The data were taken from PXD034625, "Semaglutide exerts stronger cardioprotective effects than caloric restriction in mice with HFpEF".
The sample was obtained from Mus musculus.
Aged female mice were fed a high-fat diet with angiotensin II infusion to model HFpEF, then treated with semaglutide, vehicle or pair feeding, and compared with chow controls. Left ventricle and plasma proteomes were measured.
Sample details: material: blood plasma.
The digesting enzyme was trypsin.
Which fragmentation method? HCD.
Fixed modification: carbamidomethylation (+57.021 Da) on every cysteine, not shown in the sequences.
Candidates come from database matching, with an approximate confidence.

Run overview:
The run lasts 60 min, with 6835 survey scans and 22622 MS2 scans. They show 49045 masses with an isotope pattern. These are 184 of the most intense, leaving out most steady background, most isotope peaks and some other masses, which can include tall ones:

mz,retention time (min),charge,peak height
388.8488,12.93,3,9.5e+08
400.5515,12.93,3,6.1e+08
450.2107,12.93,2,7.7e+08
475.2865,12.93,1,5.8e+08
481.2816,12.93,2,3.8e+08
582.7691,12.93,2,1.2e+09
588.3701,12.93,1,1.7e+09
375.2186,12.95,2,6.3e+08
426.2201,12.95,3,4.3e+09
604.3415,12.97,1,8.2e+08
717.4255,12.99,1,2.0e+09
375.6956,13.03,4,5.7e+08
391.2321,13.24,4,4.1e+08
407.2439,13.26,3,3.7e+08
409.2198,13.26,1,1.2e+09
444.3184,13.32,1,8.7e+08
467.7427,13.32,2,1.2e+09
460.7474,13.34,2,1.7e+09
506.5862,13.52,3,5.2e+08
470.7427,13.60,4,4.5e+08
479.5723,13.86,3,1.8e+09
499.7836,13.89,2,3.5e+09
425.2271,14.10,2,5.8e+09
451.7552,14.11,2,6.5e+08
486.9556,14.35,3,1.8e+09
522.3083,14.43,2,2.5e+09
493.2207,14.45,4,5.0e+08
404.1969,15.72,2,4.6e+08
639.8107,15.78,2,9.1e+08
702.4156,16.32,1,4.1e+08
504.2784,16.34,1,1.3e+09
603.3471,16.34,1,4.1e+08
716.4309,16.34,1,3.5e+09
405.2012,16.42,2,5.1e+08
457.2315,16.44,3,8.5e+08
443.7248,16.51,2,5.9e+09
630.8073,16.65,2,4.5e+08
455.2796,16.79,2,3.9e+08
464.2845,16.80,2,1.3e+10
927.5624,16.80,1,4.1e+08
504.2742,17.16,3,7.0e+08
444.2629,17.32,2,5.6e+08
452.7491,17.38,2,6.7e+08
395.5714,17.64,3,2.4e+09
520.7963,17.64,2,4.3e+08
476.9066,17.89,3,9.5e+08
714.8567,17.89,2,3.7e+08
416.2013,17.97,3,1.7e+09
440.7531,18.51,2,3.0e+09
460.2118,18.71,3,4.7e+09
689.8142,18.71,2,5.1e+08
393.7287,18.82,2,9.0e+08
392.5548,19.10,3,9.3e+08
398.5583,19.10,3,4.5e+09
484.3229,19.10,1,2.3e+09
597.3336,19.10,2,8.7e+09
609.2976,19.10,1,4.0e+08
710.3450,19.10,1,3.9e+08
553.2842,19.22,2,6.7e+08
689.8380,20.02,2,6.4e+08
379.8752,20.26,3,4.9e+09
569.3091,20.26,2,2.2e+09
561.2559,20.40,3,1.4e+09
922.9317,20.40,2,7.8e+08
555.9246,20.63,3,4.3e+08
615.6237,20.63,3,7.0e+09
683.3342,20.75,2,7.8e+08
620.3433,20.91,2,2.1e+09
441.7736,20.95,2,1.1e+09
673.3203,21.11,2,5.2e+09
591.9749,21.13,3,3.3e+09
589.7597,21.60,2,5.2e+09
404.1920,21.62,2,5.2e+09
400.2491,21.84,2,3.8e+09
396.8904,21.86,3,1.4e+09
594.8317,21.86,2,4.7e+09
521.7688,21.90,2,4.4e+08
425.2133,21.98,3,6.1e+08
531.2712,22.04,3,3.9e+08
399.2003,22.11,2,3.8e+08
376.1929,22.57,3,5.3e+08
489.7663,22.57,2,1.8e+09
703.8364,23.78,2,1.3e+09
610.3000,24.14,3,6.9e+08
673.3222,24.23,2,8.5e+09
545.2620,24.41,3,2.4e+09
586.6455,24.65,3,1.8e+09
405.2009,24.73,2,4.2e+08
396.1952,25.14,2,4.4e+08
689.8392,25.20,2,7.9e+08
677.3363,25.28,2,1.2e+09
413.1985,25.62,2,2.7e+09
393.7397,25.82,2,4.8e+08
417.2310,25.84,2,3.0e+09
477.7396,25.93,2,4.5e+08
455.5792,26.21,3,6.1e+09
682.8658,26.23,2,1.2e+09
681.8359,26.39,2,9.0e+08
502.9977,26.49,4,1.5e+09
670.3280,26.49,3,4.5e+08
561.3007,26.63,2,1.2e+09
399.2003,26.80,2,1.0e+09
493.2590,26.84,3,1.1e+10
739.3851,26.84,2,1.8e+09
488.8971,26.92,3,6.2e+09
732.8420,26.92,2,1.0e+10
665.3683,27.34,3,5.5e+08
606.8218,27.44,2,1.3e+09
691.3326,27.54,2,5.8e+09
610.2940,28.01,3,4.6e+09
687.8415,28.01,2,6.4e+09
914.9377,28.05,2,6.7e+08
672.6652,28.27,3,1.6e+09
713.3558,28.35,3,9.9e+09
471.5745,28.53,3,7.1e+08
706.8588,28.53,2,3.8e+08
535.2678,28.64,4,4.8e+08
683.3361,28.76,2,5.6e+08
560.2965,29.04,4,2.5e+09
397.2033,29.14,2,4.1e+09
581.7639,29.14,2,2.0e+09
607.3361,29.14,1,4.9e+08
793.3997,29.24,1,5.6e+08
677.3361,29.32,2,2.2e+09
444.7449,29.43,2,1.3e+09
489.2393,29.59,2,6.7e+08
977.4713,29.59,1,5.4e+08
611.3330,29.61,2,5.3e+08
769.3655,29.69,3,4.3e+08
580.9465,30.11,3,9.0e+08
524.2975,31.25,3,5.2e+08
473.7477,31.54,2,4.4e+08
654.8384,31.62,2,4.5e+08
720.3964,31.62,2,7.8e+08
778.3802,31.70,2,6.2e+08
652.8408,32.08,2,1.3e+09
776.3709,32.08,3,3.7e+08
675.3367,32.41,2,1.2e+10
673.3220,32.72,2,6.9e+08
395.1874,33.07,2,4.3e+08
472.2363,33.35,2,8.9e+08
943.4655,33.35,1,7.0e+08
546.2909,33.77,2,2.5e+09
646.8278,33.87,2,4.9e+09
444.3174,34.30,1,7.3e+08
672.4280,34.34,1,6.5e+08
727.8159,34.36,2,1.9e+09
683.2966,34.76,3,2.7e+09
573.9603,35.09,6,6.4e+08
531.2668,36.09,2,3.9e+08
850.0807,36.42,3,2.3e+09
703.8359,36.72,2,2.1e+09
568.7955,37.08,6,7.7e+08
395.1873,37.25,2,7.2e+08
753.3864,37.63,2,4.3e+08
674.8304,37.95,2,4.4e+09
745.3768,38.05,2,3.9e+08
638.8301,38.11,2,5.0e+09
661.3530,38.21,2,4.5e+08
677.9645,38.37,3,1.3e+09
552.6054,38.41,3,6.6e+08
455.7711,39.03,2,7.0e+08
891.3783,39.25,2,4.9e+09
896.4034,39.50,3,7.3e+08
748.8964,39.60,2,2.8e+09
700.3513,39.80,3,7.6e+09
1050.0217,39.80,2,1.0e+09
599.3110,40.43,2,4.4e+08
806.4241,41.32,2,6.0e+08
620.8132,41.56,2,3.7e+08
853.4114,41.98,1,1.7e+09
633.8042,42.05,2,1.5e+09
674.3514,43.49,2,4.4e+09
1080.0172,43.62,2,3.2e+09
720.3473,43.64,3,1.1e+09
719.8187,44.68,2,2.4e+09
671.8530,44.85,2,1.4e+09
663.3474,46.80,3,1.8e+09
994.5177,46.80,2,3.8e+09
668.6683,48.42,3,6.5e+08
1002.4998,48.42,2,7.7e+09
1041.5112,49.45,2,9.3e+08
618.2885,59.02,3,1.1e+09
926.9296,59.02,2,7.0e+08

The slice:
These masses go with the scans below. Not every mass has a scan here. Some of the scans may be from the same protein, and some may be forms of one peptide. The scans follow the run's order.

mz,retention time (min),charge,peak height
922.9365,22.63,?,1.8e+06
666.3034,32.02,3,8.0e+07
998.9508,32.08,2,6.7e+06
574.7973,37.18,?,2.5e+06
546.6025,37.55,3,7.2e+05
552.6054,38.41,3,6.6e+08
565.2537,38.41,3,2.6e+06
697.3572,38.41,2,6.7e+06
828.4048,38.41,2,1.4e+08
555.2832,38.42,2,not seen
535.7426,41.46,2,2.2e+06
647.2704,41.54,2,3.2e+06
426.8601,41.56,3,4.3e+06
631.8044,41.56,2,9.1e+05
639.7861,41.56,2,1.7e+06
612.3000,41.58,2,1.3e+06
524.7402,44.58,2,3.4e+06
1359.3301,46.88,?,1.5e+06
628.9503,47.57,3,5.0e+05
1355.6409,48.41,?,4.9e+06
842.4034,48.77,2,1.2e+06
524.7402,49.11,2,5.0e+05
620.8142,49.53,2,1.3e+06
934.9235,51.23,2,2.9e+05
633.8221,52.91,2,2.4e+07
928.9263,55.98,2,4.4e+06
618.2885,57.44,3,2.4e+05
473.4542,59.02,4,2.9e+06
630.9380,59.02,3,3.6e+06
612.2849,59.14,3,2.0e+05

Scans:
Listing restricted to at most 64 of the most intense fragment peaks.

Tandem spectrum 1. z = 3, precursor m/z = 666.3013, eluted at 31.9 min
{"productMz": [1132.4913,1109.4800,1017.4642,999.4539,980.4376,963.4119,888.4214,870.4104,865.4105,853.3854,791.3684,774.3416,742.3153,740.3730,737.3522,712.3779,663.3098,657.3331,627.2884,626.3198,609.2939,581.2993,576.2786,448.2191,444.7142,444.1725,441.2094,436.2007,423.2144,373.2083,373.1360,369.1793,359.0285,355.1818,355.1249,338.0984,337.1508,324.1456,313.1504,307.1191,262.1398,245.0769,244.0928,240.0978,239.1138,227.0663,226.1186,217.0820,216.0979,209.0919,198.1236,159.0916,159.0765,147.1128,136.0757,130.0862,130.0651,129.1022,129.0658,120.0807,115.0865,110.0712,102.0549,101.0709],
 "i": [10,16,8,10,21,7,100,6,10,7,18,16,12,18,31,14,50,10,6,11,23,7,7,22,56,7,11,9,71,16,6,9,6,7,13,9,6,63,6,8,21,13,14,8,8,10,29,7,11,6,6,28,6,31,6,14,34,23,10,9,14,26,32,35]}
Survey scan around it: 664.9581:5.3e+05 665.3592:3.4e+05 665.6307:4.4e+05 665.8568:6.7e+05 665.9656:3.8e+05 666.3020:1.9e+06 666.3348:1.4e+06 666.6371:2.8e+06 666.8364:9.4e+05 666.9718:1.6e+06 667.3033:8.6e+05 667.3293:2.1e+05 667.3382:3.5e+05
Assignment: WHVWQQDEPQSQWDK - 99%
Source protein: Apolipoprotein A-I (Apoa1, Q00623)
Labelled peaks: 101.0709 imm. Q, 102.0549 imm. E, 110.0712 imm. H, 129.1022 y1-H2O, 130.0862 y1-NH3, 147.1128 y1, 159.0916 imm. W, 198.1236 internal PQ-CO, 216.0979 y3-NH3(2+), 217.0820 internal DE-CO, 226.1186 internal PQ, 227.0663 internal DE-H2O, 244.0928 internal QD, 245.0769 internal DE, 262.1398 y2, 313.1504 internal PQS, 324.1456 b2, 355.1249 internal QDE-H2O, 369.1793 b5(2+), 373.1360 internal QDE, 423.2144 b3, 436.2007 y7-NH3(2+), 441.2094 internal PQSQ, 444.7142 y7(2+), 448.2191 y3, 576.2786 y4, 581.2993 a4, 609.2939 b4, 627.2884 internal PQSQW, 663.3098 y5, 737.3522 b5, 742.3153 internal PQSQWD, 774.3416 y6-NH3, 791.3684 y6, 865.4105 b6, 870.4104 y7-H2O, 888.4214 y7, 963.4119 b7-NH3, 980.4376 b7, 999.4539 y8-H2O, 1017.4642 y8, 1109.4800 b8, 1132.4913 y9

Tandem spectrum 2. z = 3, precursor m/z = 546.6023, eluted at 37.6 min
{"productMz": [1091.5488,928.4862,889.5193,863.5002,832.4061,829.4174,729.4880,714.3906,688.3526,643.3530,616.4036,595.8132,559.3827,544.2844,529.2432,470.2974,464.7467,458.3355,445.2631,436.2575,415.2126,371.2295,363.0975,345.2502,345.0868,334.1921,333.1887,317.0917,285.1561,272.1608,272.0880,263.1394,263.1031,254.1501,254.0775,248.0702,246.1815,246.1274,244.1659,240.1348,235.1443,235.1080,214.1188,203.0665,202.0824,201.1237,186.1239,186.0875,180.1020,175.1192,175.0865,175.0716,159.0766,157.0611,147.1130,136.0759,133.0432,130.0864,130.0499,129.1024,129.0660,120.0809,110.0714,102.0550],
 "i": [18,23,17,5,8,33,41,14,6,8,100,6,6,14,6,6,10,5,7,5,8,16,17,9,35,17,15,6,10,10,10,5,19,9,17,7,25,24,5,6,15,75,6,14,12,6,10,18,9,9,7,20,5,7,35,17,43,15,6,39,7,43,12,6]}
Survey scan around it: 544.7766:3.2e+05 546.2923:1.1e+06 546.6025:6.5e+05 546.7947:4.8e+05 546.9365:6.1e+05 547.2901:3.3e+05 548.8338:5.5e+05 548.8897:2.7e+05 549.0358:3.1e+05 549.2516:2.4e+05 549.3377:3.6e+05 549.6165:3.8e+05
Assignment: DFANVYVDAVKD[-18.0106]SGR - 55%; else DFANVYVDAVKDS[-18.0106]GR - 30%
Localization is not certain.
Source protein: Apolipoprotein A-I (Apoa1, Q00623)
Labelled peaks (best match): 120.0809 imm. F, 136.0759 imm. Y, 175.1192 y1, 235.1080 a2, 263.1031 b2, 285.1561 internal ANV, 415.2126 y8(2+), 464.7467 y9(2+), 529.2432 b5-H2O, 544.2844 y5, 595.8132 y11(2+), 643.3530 y6, 688.3526 y13(2+), 714.3906 y7, 829.4174 y8, 928.4862 y9, 1091.5488 y10

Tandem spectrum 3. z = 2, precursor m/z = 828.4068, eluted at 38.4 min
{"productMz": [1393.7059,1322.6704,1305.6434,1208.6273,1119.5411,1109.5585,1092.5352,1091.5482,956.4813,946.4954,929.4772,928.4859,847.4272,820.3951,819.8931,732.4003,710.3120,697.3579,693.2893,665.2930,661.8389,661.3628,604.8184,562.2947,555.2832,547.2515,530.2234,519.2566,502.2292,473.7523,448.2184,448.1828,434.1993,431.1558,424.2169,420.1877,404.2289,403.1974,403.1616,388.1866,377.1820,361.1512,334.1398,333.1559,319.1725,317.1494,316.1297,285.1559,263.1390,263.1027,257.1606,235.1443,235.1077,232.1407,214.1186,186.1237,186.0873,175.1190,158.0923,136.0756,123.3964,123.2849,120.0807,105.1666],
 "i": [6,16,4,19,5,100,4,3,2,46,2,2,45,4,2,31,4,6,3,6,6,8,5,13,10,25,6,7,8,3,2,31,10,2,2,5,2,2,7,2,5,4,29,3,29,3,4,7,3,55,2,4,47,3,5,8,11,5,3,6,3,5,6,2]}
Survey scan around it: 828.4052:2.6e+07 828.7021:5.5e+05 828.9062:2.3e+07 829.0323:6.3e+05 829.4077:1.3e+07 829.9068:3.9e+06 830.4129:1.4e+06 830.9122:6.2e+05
Assignment: DFANVYVDAVKDSGR - 99%
Source protein: Apolipoprotein A-I (Apoa1, Q00623)
Labelled peaks: 120.0807 imm. F, 136.0756 imm. Y, 158.0923 y1-NH3, 175.1190 y1, 186.0873 internal AN, 186.1237 internal NV-CO, 214.1186 internal NV, 232.1407 y2, 235.1077 a2, 235.1443 internal VY-CO, 263.1027 b2, 263.1390 internal VY, 285.1559 internal ANV, 316.1297 b3-H2O, 319.1725 y3, 333.1559 internal FAN, 334.1398 b3, 377.1820 internal NVY, 420.1877 a4, 424.2169 y8(2+), 431.1558 b4-NH3, 434.1993 y4, 448.1828 b4, 448.2184 internal ANVY, 473.7523 y9(2+), 519.2566 a5, 530.2234 b5-NH3, 547.2515 b5, 555.2832 y10(2+), 562.2947 y5, 604.8184 y11(2+), 661.3628 y6, 661.8389 y12(2+), 693.2893 b6-NH3, 697.3579 y13(2+), 710.3120 b6, 732.4003 y7, 819.8931 prec-NH3(2+), 820.3951 prec-NH3(2+) M+1, 847.4272 y8, 928.4859 y9-H2O, 929.4772 y9-NH3, 946.4954 y9, 1091.5482 y10-H2O, 1092.5352 y10-NH3, 1109.5585 y10, 1208.6273 y11, 1305.6434 y12-NH3, 1322.6704 y12, 1393.7059 y13

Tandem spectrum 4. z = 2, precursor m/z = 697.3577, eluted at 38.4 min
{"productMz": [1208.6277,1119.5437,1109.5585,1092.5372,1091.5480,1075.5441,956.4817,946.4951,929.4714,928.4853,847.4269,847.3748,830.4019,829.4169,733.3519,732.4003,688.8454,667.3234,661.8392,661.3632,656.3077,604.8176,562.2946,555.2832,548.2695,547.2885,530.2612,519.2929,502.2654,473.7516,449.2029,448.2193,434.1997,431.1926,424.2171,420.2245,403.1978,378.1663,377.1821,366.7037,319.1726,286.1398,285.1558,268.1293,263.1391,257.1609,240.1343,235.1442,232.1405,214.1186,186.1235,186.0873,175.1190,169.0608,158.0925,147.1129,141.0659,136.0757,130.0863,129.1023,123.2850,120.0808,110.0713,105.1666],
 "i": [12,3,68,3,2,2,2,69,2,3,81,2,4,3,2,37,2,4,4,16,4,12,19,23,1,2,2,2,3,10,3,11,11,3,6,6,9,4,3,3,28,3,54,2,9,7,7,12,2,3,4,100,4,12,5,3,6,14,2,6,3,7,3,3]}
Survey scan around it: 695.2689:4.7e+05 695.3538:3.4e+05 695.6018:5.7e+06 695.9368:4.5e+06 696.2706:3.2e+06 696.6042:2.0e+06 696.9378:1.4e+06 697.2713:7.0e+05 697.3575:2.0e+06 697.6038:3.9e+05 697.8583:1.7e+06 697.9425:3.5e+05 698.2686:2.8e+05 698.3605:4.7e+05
Relative to scan 3, this peptide measures about 262.10 Da lighter. The two peak together, so the shorter may have broken off the longer in the ion source. Shared peaks include scan 3's y8(2+), y9, y9(2+), y10, y10(2+), y11, y11(2+) and y12(2+). Shifted by that mass: scan 3's b4 to 186.0873 (b2 here), b5 to 285.1558 (b3 here), b6 to 448.2193 (b4 here).
Assignment: ANVYVDAVKDSGR - 99%
Source protein: Apolipoprotein A-I (Apoa1, Q00623)
Labelled peaks: 136.0757 imm. Y, 158.0925 a2, 169.0608 b2-NH3, 175.1190 y1, 186.0873 b2, 186.1235 internal NV-CO, 214.1186 internal NV, 232.1405 y2, 235.1442 internal VY-CO, 257.1609 a3, 263.1391 internal VY, 268.1293 b3-NH3, 285.1558 b3, 286.1398 internal VDA, 319.1726 y3, 366.7037 y7(2+), 377.1821 internal NVY, 378.1663 internal YVD, 420.2245 a4, 424.2171 y8(2+), 431.1926 b4-NH3, 434.1997 y4, 448.2193 b4, 449.2029 internal YVDA, 473.7516 y9(2+), 519.2929 a5, 530.2612 b5-NH3, 547.2885 b5, 555.2832 y10(2+), 562.2946 y5, 604.8176 y11(2+), 661.3632 y6, 661.8392 y12(2+), 688.8454 prec-NH3(2+), 732.4003 y7, 733.3519 b7, 829.4169 y8-H2O, 830.4019 y8-NH3, 847.4269 y8, 928.4853 y9-H2O, 929.4714 y9-NH3, 946.4951 y9, 1075.5441 b10, 1091.5480 y10-H2O, 1092.5372 y10-NH3, 1109.5585 y10, 1208.6277 y11

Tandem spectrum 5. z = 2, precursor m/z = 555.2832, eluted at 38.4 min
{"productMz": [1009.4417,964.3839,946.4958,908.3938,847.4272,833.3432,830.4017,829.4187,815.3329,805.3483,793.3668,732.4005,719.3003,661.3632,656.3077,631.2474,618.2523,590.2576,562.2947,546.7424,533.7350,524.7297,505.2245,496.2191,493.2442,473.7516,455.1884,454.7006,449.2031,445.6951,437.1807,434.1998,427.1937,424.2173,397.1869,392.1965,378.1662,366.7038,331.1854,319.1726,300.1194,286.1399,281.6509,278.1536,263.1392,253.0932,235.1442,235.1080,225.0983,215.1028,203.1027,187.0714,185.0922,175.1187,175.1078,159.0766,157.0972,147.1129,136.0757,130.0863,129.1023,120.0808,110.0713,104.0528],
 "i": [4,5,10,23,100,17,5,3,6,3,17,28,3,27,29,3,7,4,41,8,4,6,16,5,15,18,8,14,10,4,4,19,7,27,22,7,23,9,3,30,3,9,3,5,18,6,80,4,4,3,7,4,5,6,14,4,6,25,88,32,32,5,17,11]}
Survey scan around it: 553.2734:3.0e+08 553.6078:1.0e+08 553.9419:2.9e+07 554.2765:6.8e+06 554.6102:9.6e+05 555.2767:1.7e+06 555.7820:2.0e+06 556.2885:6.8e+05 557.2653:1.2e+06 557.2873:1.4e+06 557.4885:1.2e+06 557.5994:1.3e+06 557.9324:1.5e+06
Relative to scan 4, this peptide measures about 284.15 Da lighter. Recurring here: that scan's y5, y6, y7, y7(2+), y8, y8(2+), y9 and y9(2+). Moved by the same mass: scan 4's b5 to 263.1392 (b2 here), b7 to 449.2031 (b4 here).
Assignment: YVDAVKDSGR - 99%
Source protein: Apolipoprotein A-I (Apoa1, Q00623)
Labelled peaks: 136.0757 imm. Y, 159.0766 internal DA-CO, 175.1187 y1, 187.0714 internal DA, 215.1028 internal VD, 235.1442 a2, 263.1392 b2, 281.6509 y5(2+), 286.1399 internal VDA, 319.1726 y3, 331.1854 y6(2+), 366.7038 y7(2+), 378.1662 b3, 424.2173 y8(2+), 434.1998 y4, 449.2031 b4, 473.7516 y9(2+), 562.2947 y5, 661.3632 y6, 732.4005 y7, 829.4187 y8-H2O, 830.4017 y8-NH3, 847.4272 y8, 946.4958 y9

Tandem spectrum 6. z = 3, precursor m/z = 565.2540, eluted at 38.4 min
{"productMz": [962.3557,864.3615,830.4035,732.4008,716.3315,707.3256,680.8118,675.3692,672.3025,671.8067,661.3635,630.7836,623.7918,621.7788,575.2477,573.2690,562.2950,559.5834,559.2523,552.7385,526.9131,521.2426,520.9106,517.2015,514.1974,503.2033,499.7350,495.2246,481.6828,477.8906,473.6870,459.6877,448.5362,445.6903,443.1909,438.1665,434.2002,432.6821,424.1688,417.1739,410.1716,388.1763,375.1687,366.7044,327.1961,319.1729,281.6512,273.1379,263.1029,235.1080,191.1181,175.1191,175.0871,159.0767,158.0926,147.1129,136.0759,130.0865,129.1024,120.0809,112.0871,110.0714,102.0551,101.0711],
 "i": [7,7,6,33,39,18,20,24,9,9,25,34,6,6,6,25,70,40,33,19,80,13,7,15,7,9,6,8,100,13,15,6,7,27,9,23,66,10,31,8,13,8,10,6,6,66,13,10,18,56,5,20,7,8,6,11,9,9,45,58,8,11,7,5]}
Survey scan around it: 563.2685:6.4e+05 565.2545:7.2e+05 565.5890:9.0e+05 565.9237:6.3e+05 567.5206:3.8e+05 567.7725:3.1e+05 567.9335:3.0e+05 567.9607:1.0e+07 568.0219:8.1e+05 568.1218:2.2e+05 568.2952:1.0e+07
Relative to scan 3, this peptide measures about 37.94 Da heavier. Shared peaks include that scan's b2, y1, y3, y4, y5, y6 and y7. Moved by the same mass, divided by the ion's charge: scan 3's y8(2+) to 443.1909, y11(2+) to 623.7918, y12(2+) to 680.8118, y13(2+) to 716.3315.
Assignment: DFANVYVDAVKDSGR, carrying a calcium ion in place of two protons (+37.947 Da) at an undetermined site - 90%
Source protein: Apolipoprotein A-I (Apoa1, Q00623)
Labelled peaks: 112.0871 imm. R-NH3, 120.0809 imm. F, 136.0759 imm. Y, 158.0926 y1-NH3, 175.1191 y1, 235.1080 a2, 263.1029 b2, 273.1379 y5-NH3(2+), 281.6512 y5(2+), 319.1729 y3, 366.7044 y7(2+), 417.1739 y4-NH3, 434.2002 y4, 443.1909 y8(2+), 477.8906 y13(3+), 526.9131 y14(3+), 559.2523 prec-H2O(3+), 559.5834 prec-NH3(3+), 562.2950 y5, 621.7788 b11-H2O(2+), 623.7918 y11(2+), 630.7836 b11(2+), 661.3635 y6, 671.8067 y12-H2O(2+), 672.3025 y12-NH3(2+), 680.8118 y12(2+), 707.3256 y13-H2O(2+), 716.3315 y13(2+), 732.4008 y7, 962.3557 b8

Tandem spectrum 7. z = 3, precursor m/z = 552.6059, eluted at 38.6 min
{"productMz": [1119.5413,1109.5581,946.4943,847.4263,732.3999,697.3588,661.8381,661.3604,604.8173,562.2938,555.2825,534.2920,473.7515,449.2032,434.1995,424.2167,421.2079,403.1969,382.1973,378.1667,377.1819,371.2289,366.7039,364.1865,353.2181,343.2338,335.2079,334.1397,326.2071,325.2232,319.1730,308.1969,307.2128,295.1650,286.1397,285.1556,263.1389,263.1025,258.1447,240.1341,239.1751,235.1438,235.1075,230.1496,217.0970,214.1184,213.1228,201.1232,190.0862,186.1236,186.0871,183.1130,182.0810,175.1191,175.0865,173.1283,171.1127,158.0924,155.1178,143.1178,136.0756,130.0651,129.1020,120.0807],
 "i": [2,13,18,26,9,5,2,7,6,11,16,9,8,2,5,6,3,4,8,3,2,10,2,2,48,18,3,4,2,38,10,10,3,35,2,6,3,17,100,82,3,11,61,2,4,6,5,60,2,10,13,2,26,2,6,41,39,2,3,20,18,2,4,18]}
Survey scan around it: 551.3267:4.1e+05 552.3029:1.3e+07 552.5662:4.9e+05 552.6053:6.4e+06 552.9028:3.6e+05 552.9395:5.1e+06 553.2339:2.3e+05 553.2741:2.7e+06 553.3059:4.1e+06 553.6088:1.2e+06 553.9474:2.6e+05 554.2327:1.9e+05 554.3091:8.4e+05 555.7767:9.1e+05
Same neutral mass as scan 3, at another charge and at about the same time. The peaks in common include scan 3's y8(2+), y9, y9(2+), y10, y10(2+), y11(2+), y12(2+) and y13(2+).
Assignment: DFANVYVDAVKDSGR - 99%
Source protein: Apolipoprotein A-I (Apoa1, Q00623)
Labelled peaks: 120.0807 imm. F, 136.0756 imm. Y, 158.0924 y1-NH3, 175.1191 y1, 235.1075 a2, 263.1025 b2, 285.1556 internal ANV, 286.1397 internal VDA, 319.1730 y3, 334.1397 b3, 366.7039 y7(2+), 377.1819 internal NVY, 378.1667 internal YVD, 424.2167 y8(2+), 434.1995 y4, 449.2032 internal YVDA, 473.7515 y9(2+), 555.2825 y10(2+), 562.2938 y5, 604.8173 y11(2+), 661.3604 y6, 661.8381 y12(2+), 697.3588 y13(2+), 732.3999 y7, 847.4263 y8, 946.4943 y9, 1109.5581 y10

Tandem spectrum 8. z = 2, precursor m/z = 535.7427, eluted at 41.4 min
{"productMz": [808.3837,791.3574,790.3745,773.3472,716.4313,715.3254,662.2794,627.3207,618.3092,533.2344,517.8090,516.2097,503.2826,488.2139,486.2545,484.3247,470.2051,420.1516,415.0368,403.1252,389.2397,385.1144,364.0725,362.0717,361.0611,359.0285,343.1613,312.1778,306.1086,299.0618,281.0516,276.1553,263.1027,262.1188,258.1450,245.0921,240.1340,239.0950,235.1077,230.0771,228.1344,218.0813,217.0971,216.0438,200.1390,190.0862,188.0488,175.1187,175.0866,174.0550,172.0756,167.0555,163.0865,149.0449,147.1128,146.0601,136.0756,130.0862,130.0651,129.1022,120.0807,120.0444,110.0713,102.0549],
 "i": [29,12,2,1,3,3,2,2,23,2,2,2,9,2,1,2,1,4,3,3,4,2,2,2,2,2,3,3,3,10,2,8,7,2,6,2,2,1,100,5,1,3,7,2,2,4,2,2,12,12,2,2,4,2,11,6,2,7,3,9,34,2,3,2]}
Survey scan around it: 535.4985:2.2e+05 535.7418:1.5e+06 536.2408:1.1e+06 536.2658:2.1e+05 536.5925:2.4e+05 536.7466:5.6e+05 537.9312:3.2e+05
Assignment: DFW[+3.9949]DNLEK - 90%
Source protein: Apolipoprotein A-I (Apoa1, Q00623)
Labelled peaks: 102.0549 imm. E, 120.0807 imm. F, 129.1022 y1-H2O, 130.0862 y1-NH3, 147.1128 y1, 200.1390 internal NL-CO, 228.1344 internal NL, 230.0771 internal DN, 235.1077 a2, 245.0921 b2-H2O, 258.1450 y2-H2O, 263.1027 b2, 276.1553 y2, 306.1086 internal W[+3.9949]D, 343.1613 internal DNL, 389.2397 y3, 420.1516 internal W[+3.9949]DN, 486.2545 y4-NH3, 503.2826 y4, 533.2344 internal W[+3.9949]DNL, 618.3092 y5, 790.3745 y6-H2O, 791.3574 y6-NH3, 808.3837 y6

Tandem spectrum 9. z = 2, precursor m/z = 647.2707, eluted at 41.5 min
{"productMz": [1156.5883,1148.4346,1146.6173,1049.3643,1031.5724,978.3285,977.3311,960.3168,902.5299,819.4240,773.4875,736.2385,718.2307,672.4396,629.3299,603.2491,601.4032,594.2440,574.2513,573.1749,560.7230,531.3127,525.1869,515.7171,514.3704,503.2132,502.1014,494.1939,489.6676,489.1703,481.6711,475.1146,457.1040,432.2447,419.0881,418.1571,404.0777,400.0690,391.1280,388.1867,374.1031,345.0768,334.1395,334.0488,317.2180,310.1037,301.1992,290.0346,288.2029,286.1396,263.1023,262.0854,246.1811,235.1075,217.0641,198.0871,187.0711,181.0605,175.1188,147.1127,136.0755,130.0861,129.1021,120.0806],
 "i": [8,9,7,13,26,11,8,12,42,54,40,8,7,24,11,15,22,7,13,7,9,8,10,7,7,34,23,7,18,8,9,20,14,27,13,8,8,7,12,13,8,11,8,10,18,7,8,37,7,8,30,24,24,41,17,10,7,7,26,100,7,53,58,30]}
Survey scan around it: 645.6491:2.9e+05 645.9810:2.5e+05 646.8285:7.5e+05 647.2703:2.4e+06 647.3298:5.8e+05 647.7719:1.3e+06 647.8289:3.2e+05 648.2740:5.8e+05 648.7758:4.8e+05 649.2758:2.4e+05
Assignment: unassigned

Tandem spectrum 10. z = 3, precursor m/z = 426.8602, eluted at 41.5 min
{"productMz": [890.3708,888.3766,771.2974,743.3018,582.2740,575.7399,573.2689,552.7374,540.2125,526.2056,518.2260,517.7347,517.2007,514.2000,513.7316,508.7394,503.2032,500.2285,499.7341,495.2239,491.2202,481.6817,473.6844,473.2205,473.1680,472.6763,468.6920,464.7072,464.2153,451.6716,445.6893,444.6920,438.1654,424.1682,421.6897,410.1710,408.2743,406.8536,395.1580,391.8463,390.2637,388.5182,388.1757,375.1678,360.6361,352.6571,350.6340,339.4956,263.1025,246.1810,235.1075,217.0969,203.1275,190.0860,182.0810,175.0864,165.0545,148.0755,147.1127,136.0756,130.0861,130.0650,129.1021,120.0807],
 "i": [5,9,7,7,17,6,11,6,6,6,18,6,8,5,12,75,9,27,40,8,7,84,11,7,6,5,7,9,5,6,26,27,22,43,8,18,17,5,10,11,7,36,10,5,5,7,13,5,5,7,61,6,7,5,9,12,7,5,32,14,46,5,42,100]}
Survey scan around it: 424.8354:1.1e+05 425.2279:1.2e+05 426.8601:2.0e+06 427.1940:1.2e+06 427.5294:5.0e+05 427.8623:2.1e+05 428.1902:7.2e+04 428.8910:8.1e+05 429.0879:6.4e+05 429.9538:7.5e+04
Relative to scan 6, this peptide measures about 415.18 Da lighter. Recurring here: scan 6's b2. Moved by the same mass, divided by the ion's charge: scan 6's y5 to 147.1127 (y1 here), y6 to 246.1810 (y2 here), y12(2+) to 473.2205 (y8(2+) here), y13(2+) to 508.7394 (y9(2+) here), y13(3+) to 339.4956 (y9(3+) here).
Assignment: DFANVYVDAVK with a calcium ion in place of two protons (+37.947 Da); the site is not settled - 90%
Source protein: Apolipoprotein A-I (Apoa1, Q00623)
Labelled peaks: 120.0807 imm. F, 129.1021 y1-H2O, 130.0861 y1-NH3, 136.0756 imm. Y, 147.1127 y1, 235.1075 a2, 246.1810 y2, 263.1025 b2, 339.4956 y9(3+), 388.5182 y10(3+), 464.2153 y8-H2O(2+), 464.7072 y8-NH3(2+), 473.2205 y8(2+), 499.7341 y9-H2O(2+), 500.2285 y9-NH3(2+), 508.7394 y9(2+), 573.2689 y10-H2O(2+), 582.2740 y10(2+)

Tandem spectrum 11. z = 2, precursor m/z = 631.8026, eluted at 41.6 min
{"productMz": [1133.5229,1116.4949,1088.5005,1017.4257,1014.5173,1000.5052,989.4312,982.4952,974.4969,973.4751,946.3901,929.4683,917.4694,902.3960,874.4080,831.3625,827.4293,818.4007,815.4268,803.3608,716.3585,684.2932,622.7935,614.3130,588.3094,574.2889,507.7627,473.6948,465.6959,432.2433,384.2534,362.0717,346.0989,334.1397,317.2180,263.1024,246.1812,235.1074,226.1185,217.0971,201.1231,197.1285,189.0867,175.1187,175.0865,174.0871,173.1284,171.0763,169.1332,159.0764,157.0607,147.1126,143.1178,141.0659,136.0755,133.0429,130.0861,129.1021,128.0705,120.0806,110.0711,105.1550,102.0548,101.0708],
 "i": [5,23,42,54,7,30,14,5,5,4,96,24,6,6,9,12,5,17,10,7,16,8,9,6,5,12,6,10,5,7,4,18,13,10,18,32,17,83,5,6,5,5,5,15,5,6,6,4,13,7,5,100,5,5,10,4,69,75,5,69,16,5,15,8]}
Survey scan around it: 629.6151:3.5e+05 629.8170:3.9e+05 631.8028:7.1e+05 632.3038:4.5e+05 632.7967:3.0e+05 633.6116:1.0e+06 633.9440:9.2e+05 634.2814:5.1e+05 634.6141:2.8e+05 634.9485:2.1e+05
Assignment: not identified

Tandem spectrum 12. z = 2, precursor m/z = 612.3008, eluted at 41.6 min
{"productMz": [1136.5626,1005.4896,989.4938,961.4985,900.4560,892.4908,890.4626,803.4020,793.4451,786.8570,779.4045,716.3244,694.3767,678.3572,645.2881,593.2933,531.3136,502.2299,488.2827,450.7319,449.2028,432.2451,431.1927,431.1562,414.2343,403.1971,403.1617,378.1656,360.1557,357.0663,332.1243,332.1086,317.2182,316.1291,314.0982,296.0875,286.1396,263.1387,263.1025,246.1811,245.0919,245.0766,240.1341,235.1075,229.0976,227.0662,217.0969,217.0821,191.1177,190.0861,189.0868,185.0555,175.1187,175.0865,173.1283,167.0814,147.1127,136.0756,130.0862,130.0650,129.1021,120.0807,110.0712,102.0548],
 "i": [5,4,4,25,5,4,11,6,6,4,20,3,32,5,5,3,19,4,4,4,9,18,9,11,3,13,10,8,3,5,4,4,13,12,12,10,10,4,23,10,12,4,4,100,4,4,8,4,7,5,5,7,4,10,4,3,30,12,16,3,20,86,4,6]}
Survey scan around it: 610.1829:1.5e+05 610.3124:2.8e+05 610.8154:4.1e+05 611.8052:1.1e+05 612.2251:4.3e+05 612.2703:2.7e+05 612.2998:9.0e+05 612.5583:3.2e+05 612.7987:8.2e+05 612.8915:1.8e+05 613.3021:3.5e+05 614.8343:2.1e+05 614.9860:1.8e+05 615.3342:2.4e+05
Compared with scan 10, the neutral mass is about 54.97 Da lighter. Shared peaks include scan 10's b2, y1 and y2.
Assignment: DFAN[-17.0265]VYVDAVK - 75%; else none of these - 25%
Source protein: Apolipoprotein A-I (Apoa1, Q00623), if the peptide is right
Labelled peaks: 120.0807 imm. F, 129.1021 y1-H2O, 130.0862 y1-NH3, 136.0756 imm. Y, 147.1127 y1, 235.1075 a2, 245.0919 b2-H2O, 246.1811 y2, 263.1025 b2, 263.1387 internal VY, 286.1396 internal VDA, 316.1291 b3-H2O, 317.2182 y3, 360.1557 internal N[-17.0265]VY, 378.1656 internal YVD, 403.1617 a4, 414.2343 y4-H2O, 431.1562 b4, 431.1927 internal AN[-17.0265]VY, 432.2451 y4, 449.2028 internal YVDA, 531.3136 y5, 694.3767 y6, 793.4451 y7, 890.4626 y8, 961.4985 y9

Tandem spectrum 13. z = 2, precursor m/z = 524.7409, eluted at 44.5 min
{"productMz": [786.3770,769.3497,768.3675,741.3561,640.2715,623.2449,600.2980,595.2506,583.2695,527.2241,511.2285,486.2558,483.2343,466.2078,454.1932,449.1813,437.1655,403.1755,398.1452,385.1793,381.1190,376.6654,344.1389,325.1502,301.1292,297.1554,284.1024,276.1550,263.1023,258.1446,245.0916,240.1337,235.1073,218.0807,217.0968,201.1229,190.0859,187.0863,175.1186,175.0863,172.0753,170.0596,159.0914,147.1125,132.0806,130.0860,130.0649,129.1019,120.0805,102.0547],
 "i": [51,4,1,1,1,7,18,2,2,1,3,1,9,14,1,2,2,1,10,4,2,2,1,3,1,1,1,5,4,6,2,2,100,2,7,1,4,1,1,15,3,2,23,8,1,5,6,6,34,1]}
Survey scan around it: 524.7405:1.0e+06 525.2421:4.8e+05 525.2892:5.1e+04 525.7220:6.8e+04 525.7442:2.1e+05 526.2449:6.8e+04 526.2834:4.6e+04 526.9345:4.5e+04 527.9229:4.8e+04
Against scan 8, this peptide measures about 22.00 Da lighter. The peaks in common include that scan's b2, y1 and y2. Shifted by that mass: that scan's y6 to 786.3770.
Assignment: DFWD[-18.0106]NLEK - 85%; else none of these - 15%
Source protein: Apolipoprotein A-I (Apoa1, Q00623)
Labelled peaks: 102.0547 imm. E, 120.0805 imm. F, 129.1019 y1-H2O, 130.0860 y1-NH3, 147.1125 y1, 159.0914 imm. W, 235.1073 a2, 245.0916 b2-H2O, 258.1446 y2-H2O, 263.1023 b2, 276.1550 y2, 284.1024 internal WD[-18.0106], 325.1502 internal D[-18.0106]NL, 385.1793 y6-NH3(2+), 398.1452 internal WD[-18.0106]N, 449.1813 b3, 454.1932 internal D[-18.0106]NLE, 486.2558 y4-NH3, 511.2285 internal WD[-18.0106]NL, 583.2695 y5-NH3, 600.2980 y5, 768.3675 y6-H2O, 769.3497 y6-NH3, 786.3770 y6

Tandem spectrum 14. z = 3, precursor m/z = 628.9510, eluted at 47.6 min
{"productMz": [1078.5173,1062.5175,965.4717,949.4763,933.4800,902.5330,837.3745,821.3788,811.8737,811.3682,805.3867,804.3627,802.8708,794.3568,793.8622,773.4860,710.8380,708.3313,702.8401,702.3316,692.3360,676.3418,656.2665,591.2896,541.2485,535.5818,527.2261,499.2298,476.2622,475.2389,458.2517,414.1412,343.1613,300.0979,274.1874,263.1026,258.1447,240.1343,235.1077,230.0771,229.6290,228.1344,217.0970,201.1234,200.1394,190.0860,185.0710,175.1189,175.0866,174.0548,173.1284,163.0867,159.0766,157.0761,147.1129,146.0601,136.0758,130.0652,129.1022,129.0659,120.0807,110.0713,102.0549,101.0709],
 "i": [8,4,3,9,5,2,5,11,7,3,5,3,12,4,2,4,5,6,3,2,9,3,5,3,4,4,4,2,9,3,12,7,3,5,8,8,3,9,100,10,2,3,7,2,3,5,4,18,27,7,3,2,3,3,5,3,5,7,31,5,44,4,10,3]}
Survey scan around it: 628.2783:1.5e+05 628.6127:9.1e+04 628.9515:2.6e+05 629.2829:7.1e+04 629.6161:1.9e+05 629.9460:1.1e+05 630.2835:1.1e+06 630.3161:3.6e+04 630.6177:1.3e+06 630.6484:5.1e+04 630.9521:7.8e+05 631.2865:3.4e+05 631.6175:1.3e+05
Assignment: unidentified

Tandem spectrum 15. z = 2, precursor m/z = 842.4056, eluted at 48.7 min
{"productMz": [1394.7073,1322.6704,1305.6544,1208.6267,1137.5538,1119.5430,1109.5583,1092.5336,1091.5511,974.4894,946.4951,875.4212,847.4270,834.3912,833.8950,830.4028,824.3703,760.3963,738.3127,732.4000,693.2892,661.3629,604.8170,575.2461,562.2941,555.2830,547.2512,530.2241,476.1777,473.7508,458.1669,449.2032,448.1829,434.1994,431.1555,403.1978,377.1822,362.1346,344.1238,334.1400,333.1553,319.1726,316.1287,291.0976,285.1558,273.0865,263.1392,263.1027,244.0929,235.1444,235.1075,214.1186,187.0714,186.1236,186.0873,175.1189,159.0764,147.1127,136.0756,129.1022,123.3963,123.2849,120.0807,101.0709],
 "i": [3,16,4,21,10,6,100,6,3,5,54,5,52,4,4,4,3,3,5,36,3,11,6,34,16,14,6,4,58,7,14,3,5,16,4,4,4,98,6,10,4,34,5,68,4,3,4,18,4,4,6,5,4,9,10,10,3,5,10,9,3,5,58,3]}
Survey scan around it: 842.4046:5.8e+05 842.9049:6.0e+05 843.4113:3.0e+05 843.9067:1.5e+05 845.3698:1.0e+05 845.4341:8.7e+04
Against scan 3, the neutral mass is about 28.00 Da heavier. Shared peaks include that scan's y8, y9, y9(2+), y10, y10(2+), y11, y11(2+) and y12. Moved by the same mass: that scan's b2 to 291.0976, b3 to 362.1346, b4 to 476.1777, b5 to 575.2461, b6 to 738.3127.
Assignment: [+27.9949]-DFANVYVDAVKDSGR - 85%; else none of these - 15%
Source protein: Apolipoprotein A-I (Apoa1, Q00623)
Labelled peaks: 120.0807 imm. F, 136.0756 imm. Y, 159.0764 internal DA-CO, 175.1189 y1, 186.0873 internal AN, 186.1236 internal NV-CO, 187.0714 internal DA, 214.1186 internal NV, 235.1444 internal VY-CO, 263.1027 a2, 263.1392 internal VY, 273.0865 b2-H2O, 285.1558 internal ANV, 291.0976 b2, 319.1726 y3, 333.1553 internal FAN, 334.1400 a3, 344.1238 b3-H2O, 362.1346 b3, 377.1822 internal NVY, 434.1994 y4, 448.1829 a4, 449.2032 internal YVDA, 458.1669 b4-H2O, 473.7508 y9(2+), 476.1777 b4, 547.2512 a5, 555.2830 y10(2+), 562.2941 y5, 575.2461 b5, 604.8170 y11(2+), 661.3629 y6, 732.4000 y7, 738.3127 b6, 830.4028 y8-NH3, 833.8950 prec-NH3(2+), 834.3912 prec-NH3(2+) M+1, 847.4270 y8, 946.4951 y9, 1091.5511 y10-H2O, 1092.5336 y10-NH3, 1109.5583 y10, 1208.6267 y11, 1305.6544 y12-NH3, 1322.6704 y12

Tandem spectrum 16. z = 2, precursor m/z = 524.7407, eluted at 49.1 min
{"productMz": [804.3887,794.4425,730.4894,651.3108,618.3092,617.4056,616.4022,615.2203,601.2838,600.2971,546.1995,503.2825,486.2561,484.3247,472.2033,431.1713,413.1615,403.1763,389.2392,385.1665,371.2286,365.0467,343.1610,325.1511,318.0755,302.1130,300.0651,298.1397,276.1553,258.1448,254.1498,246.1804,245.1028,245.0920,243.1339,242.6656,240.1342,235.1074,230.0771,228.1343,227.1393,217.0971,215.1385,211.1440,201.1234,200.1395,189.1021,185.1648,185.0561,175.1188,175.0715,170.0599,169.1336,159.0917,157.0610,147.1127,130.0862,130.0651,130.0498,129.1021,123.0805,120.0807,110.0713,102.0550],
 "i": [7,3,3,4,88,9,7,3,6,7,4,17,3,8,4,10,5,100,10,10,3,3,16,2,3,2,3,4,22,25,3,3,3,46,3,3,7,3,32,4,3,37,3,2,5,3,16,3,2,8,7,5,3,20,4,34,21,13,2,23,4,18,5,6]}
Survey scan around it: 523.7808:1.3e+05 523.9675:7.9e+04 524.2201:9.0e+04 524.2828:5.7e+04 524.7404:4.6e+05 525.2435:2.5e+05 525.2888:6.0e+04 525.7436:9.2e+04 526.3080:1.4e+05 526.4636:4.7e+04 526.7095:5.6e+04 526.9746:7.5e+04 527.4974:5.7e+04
Compared with scan 8, this peptide measures about 22.00 Da lighter. Shared peaks include that scan's y1, y2, y3, y4 and y5.
Assignment: D[-18.0106]FWDNLEK - 90%
Source protein: Apolipoprotein A-I (Apoa1, Q00623)
Labelled peaks: 102.0550 imm. E, 120.0807 imm. F, 129.1021 y1-H2O, 130.0862 y1-NH3, 147.1127 y1, 159.0917 imm. W, 200.1395 internal NL-CO, 215.1385 internal LE-CO, 217.0971 a2, 228.1343 internal NL, 230.0771 internal DN, 243.1339 internal LE, 245.0920 b2, 258.1448 y2-H2O, 276.1553 y2, 302.1130 internal WD, 343.1610 internal DNL, 371.2286 y3-H2O, 389.2392 y3, 403.1763 a3, 413.1615 b3-H2O, 431.1713 b3, 472.2033 internal DNLE, 486.2561 y4-NH3, 503.2825 y4, 546.1995 b4, 600.2971 y5-H2O, 601.2838 y5-NH3, 618.3092 y5, 804.3887 y6

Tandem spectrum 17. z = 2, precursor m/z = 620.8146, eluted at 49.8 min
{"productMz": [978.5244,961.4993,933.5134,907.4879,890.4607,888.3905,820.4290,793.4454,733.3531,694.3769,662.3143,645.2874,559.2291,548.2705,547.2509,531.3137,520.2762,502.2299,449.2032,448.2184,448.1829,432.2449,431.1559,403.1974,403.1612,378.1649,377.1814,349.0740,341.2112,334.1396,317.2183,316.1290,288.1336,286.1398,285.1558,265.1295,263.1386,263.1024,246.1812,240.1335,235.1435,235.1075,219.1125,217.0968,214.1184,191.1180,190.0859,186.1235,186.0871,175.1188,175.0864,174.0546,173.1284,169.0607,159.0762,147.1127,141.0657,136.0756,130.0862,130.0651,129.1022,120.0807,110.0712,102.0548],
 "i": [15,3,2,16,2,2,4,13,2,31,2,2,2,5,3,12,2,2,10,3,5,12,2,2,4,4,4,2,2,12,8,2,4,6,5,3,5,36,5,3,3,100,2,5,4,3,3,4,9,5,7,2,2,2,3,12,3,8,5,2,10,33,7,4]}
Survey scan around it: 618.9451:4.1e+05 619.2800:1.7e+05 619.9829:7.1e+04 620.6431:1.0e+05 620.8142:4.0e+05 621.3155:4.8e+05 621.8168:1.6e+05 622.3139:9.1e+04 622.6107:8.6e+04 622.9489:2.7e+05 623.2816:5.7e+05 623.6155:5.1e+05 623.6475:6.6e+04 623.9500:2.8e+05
Against scan 10, the neutral mass is about 37.94 Da lighter. Shared peaks include that scan's b2, y1 and y2.
Assignment: DFANVYVDAVK - 99%
Source protein: Apolipoprotein A-I (Apoa1, Q00623)
Labelled peaks: 120.0807 imm. F, 129.1022 y1-H2O, 130.0862 y1-NH3, 136.0756 imm. Y, 147.1127 y1, 186.0871 internal AN, 186.1235 internal NV-CO, 191.1180 internal FA-CO, 214.1184 internal NV, 219.1125 internal FA, 235.1075 a2, 235.1435 internal VY-CO, 246.1812 y2, 263.1024 b2, 263.1386 internal VY, 285.1558 internal ANV, 286.1398 internal VDA, 316.1290 b3-H2O, 317.2183 y3, 334.1396 b3, 377.1814 internal NVY, 378.1649 internal YVD, 431.1559 b4-NH3, 432.2449 y4, 448.1829 b4, 448.2184 internal ANVY, 449.2032 internal YVDA, 531.3137 y5, 547.2509 b5, 694.3769 y6, 793.4454 y7, 890.4607 y8-NH3, 907.4879 y8, 961.4993 y9-NH3, 978.5244 y9

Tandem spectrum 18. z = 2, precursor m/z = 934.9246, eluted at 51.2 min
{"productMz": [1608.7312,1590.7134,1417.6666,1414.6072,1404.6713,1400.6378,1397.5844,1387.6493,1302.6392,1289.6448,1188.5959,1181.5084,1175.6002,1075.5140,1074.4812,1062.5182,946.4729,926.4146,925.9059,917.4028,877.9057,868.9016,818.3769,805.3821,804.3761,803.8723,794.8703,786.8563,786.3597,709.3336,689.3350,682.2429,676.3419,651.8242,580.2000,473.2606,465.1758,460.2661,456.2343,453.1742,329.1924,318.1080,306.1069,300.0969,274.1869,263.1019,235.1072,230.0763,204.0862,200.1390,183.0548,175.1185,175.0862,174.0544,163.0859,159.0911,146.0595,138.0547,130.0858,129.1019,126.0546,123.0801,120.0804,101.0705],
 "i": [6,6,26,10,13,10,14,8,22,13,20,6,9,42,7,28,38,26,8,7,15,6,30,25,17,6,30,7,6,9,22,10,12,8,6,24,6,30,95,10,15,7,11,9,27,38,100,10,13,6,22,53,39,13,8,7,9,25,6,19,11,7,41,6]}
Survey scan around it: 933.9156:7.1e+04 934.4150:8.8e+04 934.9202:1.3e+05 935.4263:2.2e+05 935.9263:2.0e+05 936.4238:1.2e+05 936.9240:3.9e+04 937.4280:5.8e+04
Assignment: DFW[+15.9949]DNLEKETDWVR - 90%
Source protein: Apolipoprotein A-I (Apoa1, Q00623)
Labelled peaks: 120.0804 imm. F, 159.0911 imm. W, 175.1185 y1, 230.0763 internal DN, 235.1072 a2, 263.1019 b2, 274.1869 y2, 318.1080 internal W[+15.9949]D, 460.2661 y3, 465.1758 b3, 580.2000 b4, 676.3419 y5, 794.8703 y12-H2O(2+), 803.8723 y12(2+), 805.3821 y6, 868.9016 y13-NH3(2+), 926.4146 prec-NH3(2+), 1062.5182 y8, 1175.6002 y9, 1289.6448 y10, 1387.6493 y11-NH3, 1404.6713 y11

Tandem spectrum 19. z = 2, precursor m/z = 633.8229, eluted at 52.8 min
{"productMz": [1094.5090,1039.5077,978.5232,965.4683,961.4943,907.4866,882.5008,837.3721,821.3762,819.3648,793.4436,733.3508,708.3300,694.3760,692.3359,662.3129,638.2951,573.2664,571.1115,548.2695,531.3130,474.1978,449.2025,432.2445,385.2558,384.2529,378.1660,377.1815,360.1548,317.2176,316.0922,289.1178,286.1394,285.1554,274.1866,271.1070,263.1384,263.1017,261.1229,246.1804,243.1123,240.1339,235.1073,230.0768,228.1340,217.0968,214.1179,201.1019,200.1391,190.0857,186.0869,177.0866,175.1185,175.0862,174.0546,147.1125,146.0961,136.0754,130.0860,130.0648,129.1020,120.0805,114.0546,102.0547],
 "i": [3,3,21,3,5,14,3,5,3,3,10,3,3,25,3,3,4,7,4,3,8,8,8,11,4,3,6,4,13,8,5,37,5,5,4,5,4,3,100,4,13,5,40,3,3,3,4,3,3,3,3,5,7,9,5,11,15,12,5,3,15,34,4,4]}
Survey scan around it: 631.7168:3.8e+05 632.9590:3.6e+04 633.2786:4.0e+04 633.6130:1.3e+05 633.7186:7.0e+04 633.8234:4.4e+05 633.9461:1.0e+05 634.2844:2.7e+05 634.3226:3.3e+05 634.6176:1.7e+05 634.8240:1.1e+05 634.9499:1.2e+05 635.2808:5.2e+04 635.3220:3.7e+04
Relative to scan 17, the neutral mass is about 26.02 Da heavier. Shared peaks include that scan's y2, y3, y4, y5, y6, y7, y8 and y9. Moved by the same mass: scan 17's b2 to 289.1178, b3 to 360.1548, b4 to 474.1978, b5 to 573.2664.
Assignment: [+26.0157]-DFANVYVDAVK - 80%; else none of these - 20%
Source protein: Apolipoprotein A-I (Apoa1, Q00623), if the peptide is right
Labelled peaks: 114.0546 a1, 120.0805 imm. F, 129.1020 y1-H2O, 130.0860 y1-NH3, 136.0754 imm. Y, 147.1125 y1, 186.0869 internal AN, 214.1179 internal NV, 246.1804 y2, 261.1229 a2, 263.1384 internal VY, 271.1070 b2-H2O, 285.1554 internal ANV, 286.1394 internal VDA, 289.1178 b2, 317.2176 y3, 360.1548 b3, 377.1815 internal NVY, 378.1660 internal YVD, 432.2445 y4, 449.2025 internal YVDA, 474.1978 b4, 531.3130 y5, 573.2664 b5, 694.3760 y6, 793.4436 y7, 907.4866 y8, 961.4943 y9-NH3, 978.5232 y9

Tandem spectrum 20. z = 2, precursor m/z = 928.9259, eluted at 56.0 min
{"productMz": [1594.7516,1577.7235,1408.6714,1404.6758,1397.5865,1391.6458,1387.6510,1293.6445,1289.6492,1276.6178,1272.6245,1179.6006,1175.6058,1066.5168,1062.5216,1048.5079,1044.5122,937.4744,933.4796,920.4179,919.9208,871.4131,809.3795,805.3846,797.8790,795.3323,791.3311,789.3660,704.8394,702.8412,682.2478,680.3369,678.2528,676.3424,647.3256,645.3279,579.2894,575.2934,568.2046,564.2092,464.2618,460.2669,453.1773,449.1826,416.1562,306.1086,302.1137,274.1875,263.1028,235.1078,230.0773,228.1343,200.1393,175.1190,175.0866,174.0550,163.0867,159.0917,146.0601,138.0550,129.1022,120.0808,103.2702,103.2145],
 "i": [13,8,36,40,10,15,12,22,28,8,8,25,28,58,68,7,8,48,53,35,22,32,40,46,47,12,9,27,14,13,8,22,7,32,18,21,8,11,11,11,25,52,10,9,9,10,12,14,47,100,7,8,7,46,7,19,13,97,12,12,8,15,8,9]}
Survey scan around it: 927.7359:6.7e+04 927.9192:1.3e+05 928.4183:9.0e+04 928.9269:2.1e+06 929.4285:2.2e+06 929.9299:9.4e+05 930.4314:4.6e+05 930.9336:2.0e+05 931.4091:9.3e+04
Against scan 8, the neutral mass is about 786.37 Da heavier. The peaks in common include scan 8's b2. Moved by the same mass: scan 8's y1 to 933.4796 (y7 here), y2 to 1062.5216 (y8 here), y3 to 1175.6058 (y9 here), y4 to 1289.6492 (y10 here), y5 to 1404.6758 (y11 here).
Assignment: DFW[+3.9949]DNLEKETDWVR - 75%; else none of these - 25%
Source protein: Apolipoprotein A-I (Apoa1, Q00623), if the peptide is right
Labelled peaks: 120.0808 imm. F, 159.0917 imm. W, 175.1190 y1, 200.1393 internal NL-CO, 228.1343 internal NL, 230.0773 internal DN, 235.1078 a2, 263.1028 b2, 274.1875 y2, 302.1137 internal DW, 306.1086 internal W[+3.9949]D, 453.1773 b3, 460.2669 y3, 568.2046 b4, 575.2934 y4, 645.3279 y10(2+), 676.3424 y5, 682.2478 b5, 702.8412 y11(2+), 789.3660 y12-NH3(2+), 795.3323 b6, 797.8790 y12(2+), 805.3846 y6, 871.4131 y13(2+), 919.9208 prec-H2O(2+), 920.4179 prec-NH3(2+), 933.4796 y7, 1044.5122 y8-H2O, 1062.5216 y8, 1175.6058 y9, 1272.6245 y10-NH3, 1289.6492 y10, 1387.6510 y11-NH3, 1397.5865 b11, 1404.6758 y11, 1577.7235 y12-NH3, 1594.7516 y12

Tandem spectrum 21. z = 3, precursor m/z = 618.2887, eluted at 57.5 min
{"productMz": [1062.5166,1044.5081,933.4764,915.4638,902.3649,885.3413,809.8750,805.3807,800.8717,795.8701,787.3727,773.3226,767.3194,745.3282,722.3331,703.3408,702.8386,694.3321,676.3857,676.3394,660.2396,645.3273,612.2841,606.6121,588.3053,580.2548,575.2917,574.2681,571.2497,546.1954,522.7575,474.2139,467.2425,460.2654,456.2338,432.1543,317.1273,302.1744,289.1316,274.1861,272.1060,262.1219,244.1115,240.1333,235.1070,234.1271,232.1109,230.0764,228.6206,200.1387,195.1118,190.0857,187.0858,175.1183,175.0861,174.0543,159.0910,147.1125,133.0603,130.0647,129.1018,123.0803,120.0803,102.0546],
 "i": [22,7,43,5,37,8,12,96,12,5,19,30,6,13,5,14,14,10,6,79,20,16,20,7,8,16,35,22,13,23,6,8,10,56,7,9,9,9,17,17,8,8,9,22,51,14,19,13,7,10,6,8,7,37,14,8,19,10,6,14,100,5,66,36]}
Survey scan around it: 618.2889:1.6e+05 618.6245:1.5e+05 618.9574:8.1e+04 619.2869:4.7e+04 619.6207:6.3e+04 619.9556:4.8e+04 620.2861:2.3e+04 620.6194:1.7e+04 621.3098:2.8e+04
Against scan 18, this peptide measures about 15.99 Da lighter. Recurring here: that scan's y1, y2, y3, y5, y6 and y8.
Assignment: DFWDNLEKETDWVR - 99%
Source protein: Apolipoprotein A-I (Apoa1, Q00623)
Labelled peaks: 102.0546 imm. E, 120.0803 imm. F, 159.0910 imm. W, 175.1183 y1, 230.0764 internal DN, 235.1070 a2, 274.1861 y2, 460.2654 y3, 467.2425 y7(2+), 522.7575 y8-H2O(2+), 546.1954 b4-H2O, 575.2917 y4, 580.2548 b9-H2O(2+), 588.3053 y9(2+), 612.2841 prec-H2O(3+), 645.3273 y10(2+), 660.2396 b5-H2O, 676.3394 y5, 694.3321 y11-NH3(2+), 702.8386 y11(2+), 703.3408 y11(2+) M+1, 773.3226 b6-H2O, 787.3727 y6-H2O, 805.3807 y6, 902.3649 b7-H2O, 915.4638 y7-H2O, 933.4764 y7, 1044.5081 y8-H2O, 1062.5166 y8

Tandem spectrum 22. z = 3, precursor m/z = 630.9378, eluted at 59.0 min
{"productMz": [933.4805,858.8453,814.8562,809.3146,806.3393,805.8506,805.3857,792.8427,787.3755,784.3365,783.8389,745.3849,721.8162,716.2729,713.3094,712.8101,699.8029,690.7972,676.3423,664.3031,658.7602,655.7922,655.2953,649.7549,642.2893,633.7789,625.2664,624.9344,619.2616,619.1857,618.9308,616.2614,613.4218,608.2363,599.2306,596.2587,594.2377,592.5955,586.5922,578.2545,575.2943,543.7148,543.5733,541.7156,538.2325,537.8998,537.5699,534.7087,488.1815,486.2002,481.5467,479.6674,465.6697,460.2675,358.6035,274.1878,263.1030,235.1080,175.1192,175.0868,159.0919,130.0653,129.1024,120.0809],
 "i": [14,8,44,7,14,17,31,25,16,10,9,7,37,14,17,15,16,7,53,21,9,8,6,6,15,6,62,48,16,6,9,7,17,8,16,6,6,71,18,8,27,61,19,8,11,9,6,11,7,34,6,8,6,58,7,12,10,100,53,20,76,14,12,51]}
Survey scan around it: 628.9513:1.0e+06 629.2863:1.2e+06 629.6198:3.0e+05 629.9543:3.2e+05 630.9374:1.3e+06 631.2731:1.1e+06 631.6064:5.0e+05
Relative to scan 21, this peptide measures about 37.95 Da heavier. The peaks in common include that scan's y1, y2, y3, y4, y5, y6 and y7. Shifted by that mass, divided by the ion's charge: that scan's y11(2+) to 721.8162.
Assignment: DFWDNLEKETDWVR + a calcium ion in place of two protons (+37.947 Da) (site open) - 90%
Source protein: Apolipoprotein A-I (Apoa1, Q00623)
Labelled peaks: 120.0809 imm. F, 159.0919 imm. W, 175.1192 y1, 235.1080 a2, 263.1030 b2, 274.1878 y2, 460.2675 y3, 481.5467 y11(3+), 534.7087 b8-H2O(2+), 543.5733 y12(3+), 543.7148 b8(2+), 575.2943 y4, 592.5955 y13(3+), 599.2306 b9-H2O(2+), 608.2363 b9(2+), 624.9344 prec-H2O(3+), 625.2664 prec-NH3(3+), 649.7549 b10-H2O(2+), 658.7602 b10(2+), 676.3423 y5, 712.8101 y11-H2O(2+), 713.3094 y11-NH3(2+), 716.2729 b11(2+), 721.8162 y11(2+), 787.3755 y6-H2O, 805.3857 y6, 805.8506 y12-H2O(2+), 806.3393 y12-NH3(2+), 809.3146 b12(2+), 814.8562 y12(2+), 858.8453 b13(2+), 933.4805 y7

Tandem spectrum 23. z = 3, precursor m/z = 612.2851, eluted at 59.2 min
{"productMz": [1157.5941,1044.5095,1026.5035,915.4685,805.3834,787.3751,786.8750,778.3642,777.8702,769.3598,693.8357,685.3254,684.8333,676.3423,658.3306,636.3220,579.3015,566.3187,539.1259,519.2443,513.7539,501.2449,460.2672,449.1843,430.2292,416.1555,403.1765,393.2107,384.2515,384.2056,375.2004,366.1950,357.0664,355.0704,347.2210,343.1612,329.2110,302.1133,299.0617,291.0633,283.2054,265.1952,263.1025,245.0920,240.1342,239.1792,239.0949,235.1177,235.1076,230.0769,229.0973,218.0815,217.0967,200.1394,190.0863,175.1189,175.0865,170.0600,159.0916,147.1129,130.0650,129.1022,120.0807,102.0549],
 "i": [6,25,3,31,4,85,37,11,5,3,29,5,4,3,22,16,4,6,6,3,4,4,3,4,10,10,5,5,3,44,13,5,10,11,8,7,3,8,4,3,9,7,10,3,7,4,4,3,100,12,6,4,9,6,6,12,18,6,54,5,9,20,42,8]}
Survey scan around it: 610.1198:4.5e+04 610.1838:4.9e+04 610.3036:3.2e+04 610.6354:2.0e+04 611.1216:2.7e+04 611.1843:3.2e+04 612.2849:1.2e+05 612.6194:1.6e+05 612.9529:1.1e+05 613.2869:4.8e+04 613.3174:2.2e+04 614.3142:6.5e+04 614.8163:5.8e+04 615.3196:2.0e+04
Assignment: no peptide assigned

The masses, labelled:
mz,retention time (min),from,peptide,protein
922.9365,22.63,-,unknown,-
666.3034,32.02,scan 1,WHVWQQDEPQSQWDK,Apoa1
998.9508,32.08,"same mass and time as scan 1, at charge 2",WHVWQQDEPQSQWDK,Apoa1
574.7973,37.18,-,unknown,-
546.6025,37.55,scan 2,DFANVYVDAVKD[-18.0106]SGR (site uncertain),Apoa1
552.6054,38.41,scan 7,DFANVYVDAVKDSGR,Apoa1
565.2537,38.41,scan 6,"DFANVYVDAVKDSGR, carrying a calcium ion in place of two protons (+37.947 Da) at an undetermined site",Apoa1
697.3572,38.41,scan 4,ANVYVDAVKDSGR,Apoa1
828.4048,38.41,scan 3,DFANVYVDAVKDSGR,Apoa1
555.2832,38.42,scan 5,YVDAVKDSGR,Apoa1
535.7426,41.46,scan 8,DFW[+3.9949]DNLEK,Apoa1
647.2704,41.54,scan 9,unknown,-
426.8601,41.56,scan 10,"DFANVYVDAVK plus a calcium ion in place of two protons (+37.947 Da), site not determined",Apoa1
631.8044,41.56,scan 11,unknown,-
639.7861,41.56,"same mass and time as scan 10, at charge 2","DFANVYVDAVK and a calcium ion in place of two protons (+37.947 Da), position not fixed by the fragments",Apoa1
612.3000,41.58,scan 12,DFAN[-17.0265]VYVDAVK (uncertain),"Apoa1, if the peptide is right"
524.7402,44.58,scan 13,DFWD[-18.0106]NLEK,Apoa1
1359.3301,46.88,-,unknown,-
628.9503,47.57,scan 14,unknown,-
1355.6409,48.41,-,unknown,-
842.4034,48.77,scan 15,[+27.9949]-DFANVYVDAVKDSGR,Apoa1
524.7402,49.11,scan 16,D[-18.0106]FWDNLEK,Apoa1
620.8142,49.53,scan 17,DFANVYVDAVK,Apoa1
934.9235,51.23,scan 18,DFW[+15.9949]DNLEKETDWVR,Apoa1
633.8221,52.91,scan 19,[+26.0157]-DFANVYVDAVK (uncertain),"Apoa1, if the peptide is right"
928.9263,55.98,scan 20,DFW[+3.9949]DNLEKETDWVR (uncertain),"Apoa1, if the peptide is right"
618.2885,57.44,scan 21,DFWDNLEKETDWVR,Apoa1
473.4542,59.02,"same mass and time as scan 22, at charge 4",DFWDNLEKETDWVR + a calcium ion in place of two protons (+37.947 Da) (site open),Apoa1
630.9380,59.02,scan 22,DFWDNLEKETDWVR with a calcium ion in place of two protons (+37.947 Da); the site is not settled,Apoa1
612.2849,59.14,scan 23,unknown,-

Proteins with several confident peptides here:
- Scans 1, 2, 3, 4, 5, 6, 7, 8, 10, 13, 15, 16, 17, 18, 21 and 22: 7 peptides of Apolipoprotein A-I (Apoa1, Q00623). These scans cover residues 19-33, 36-50 and 93-106 of its 264 residues. Scans 12, 19 and 20 may belong here too.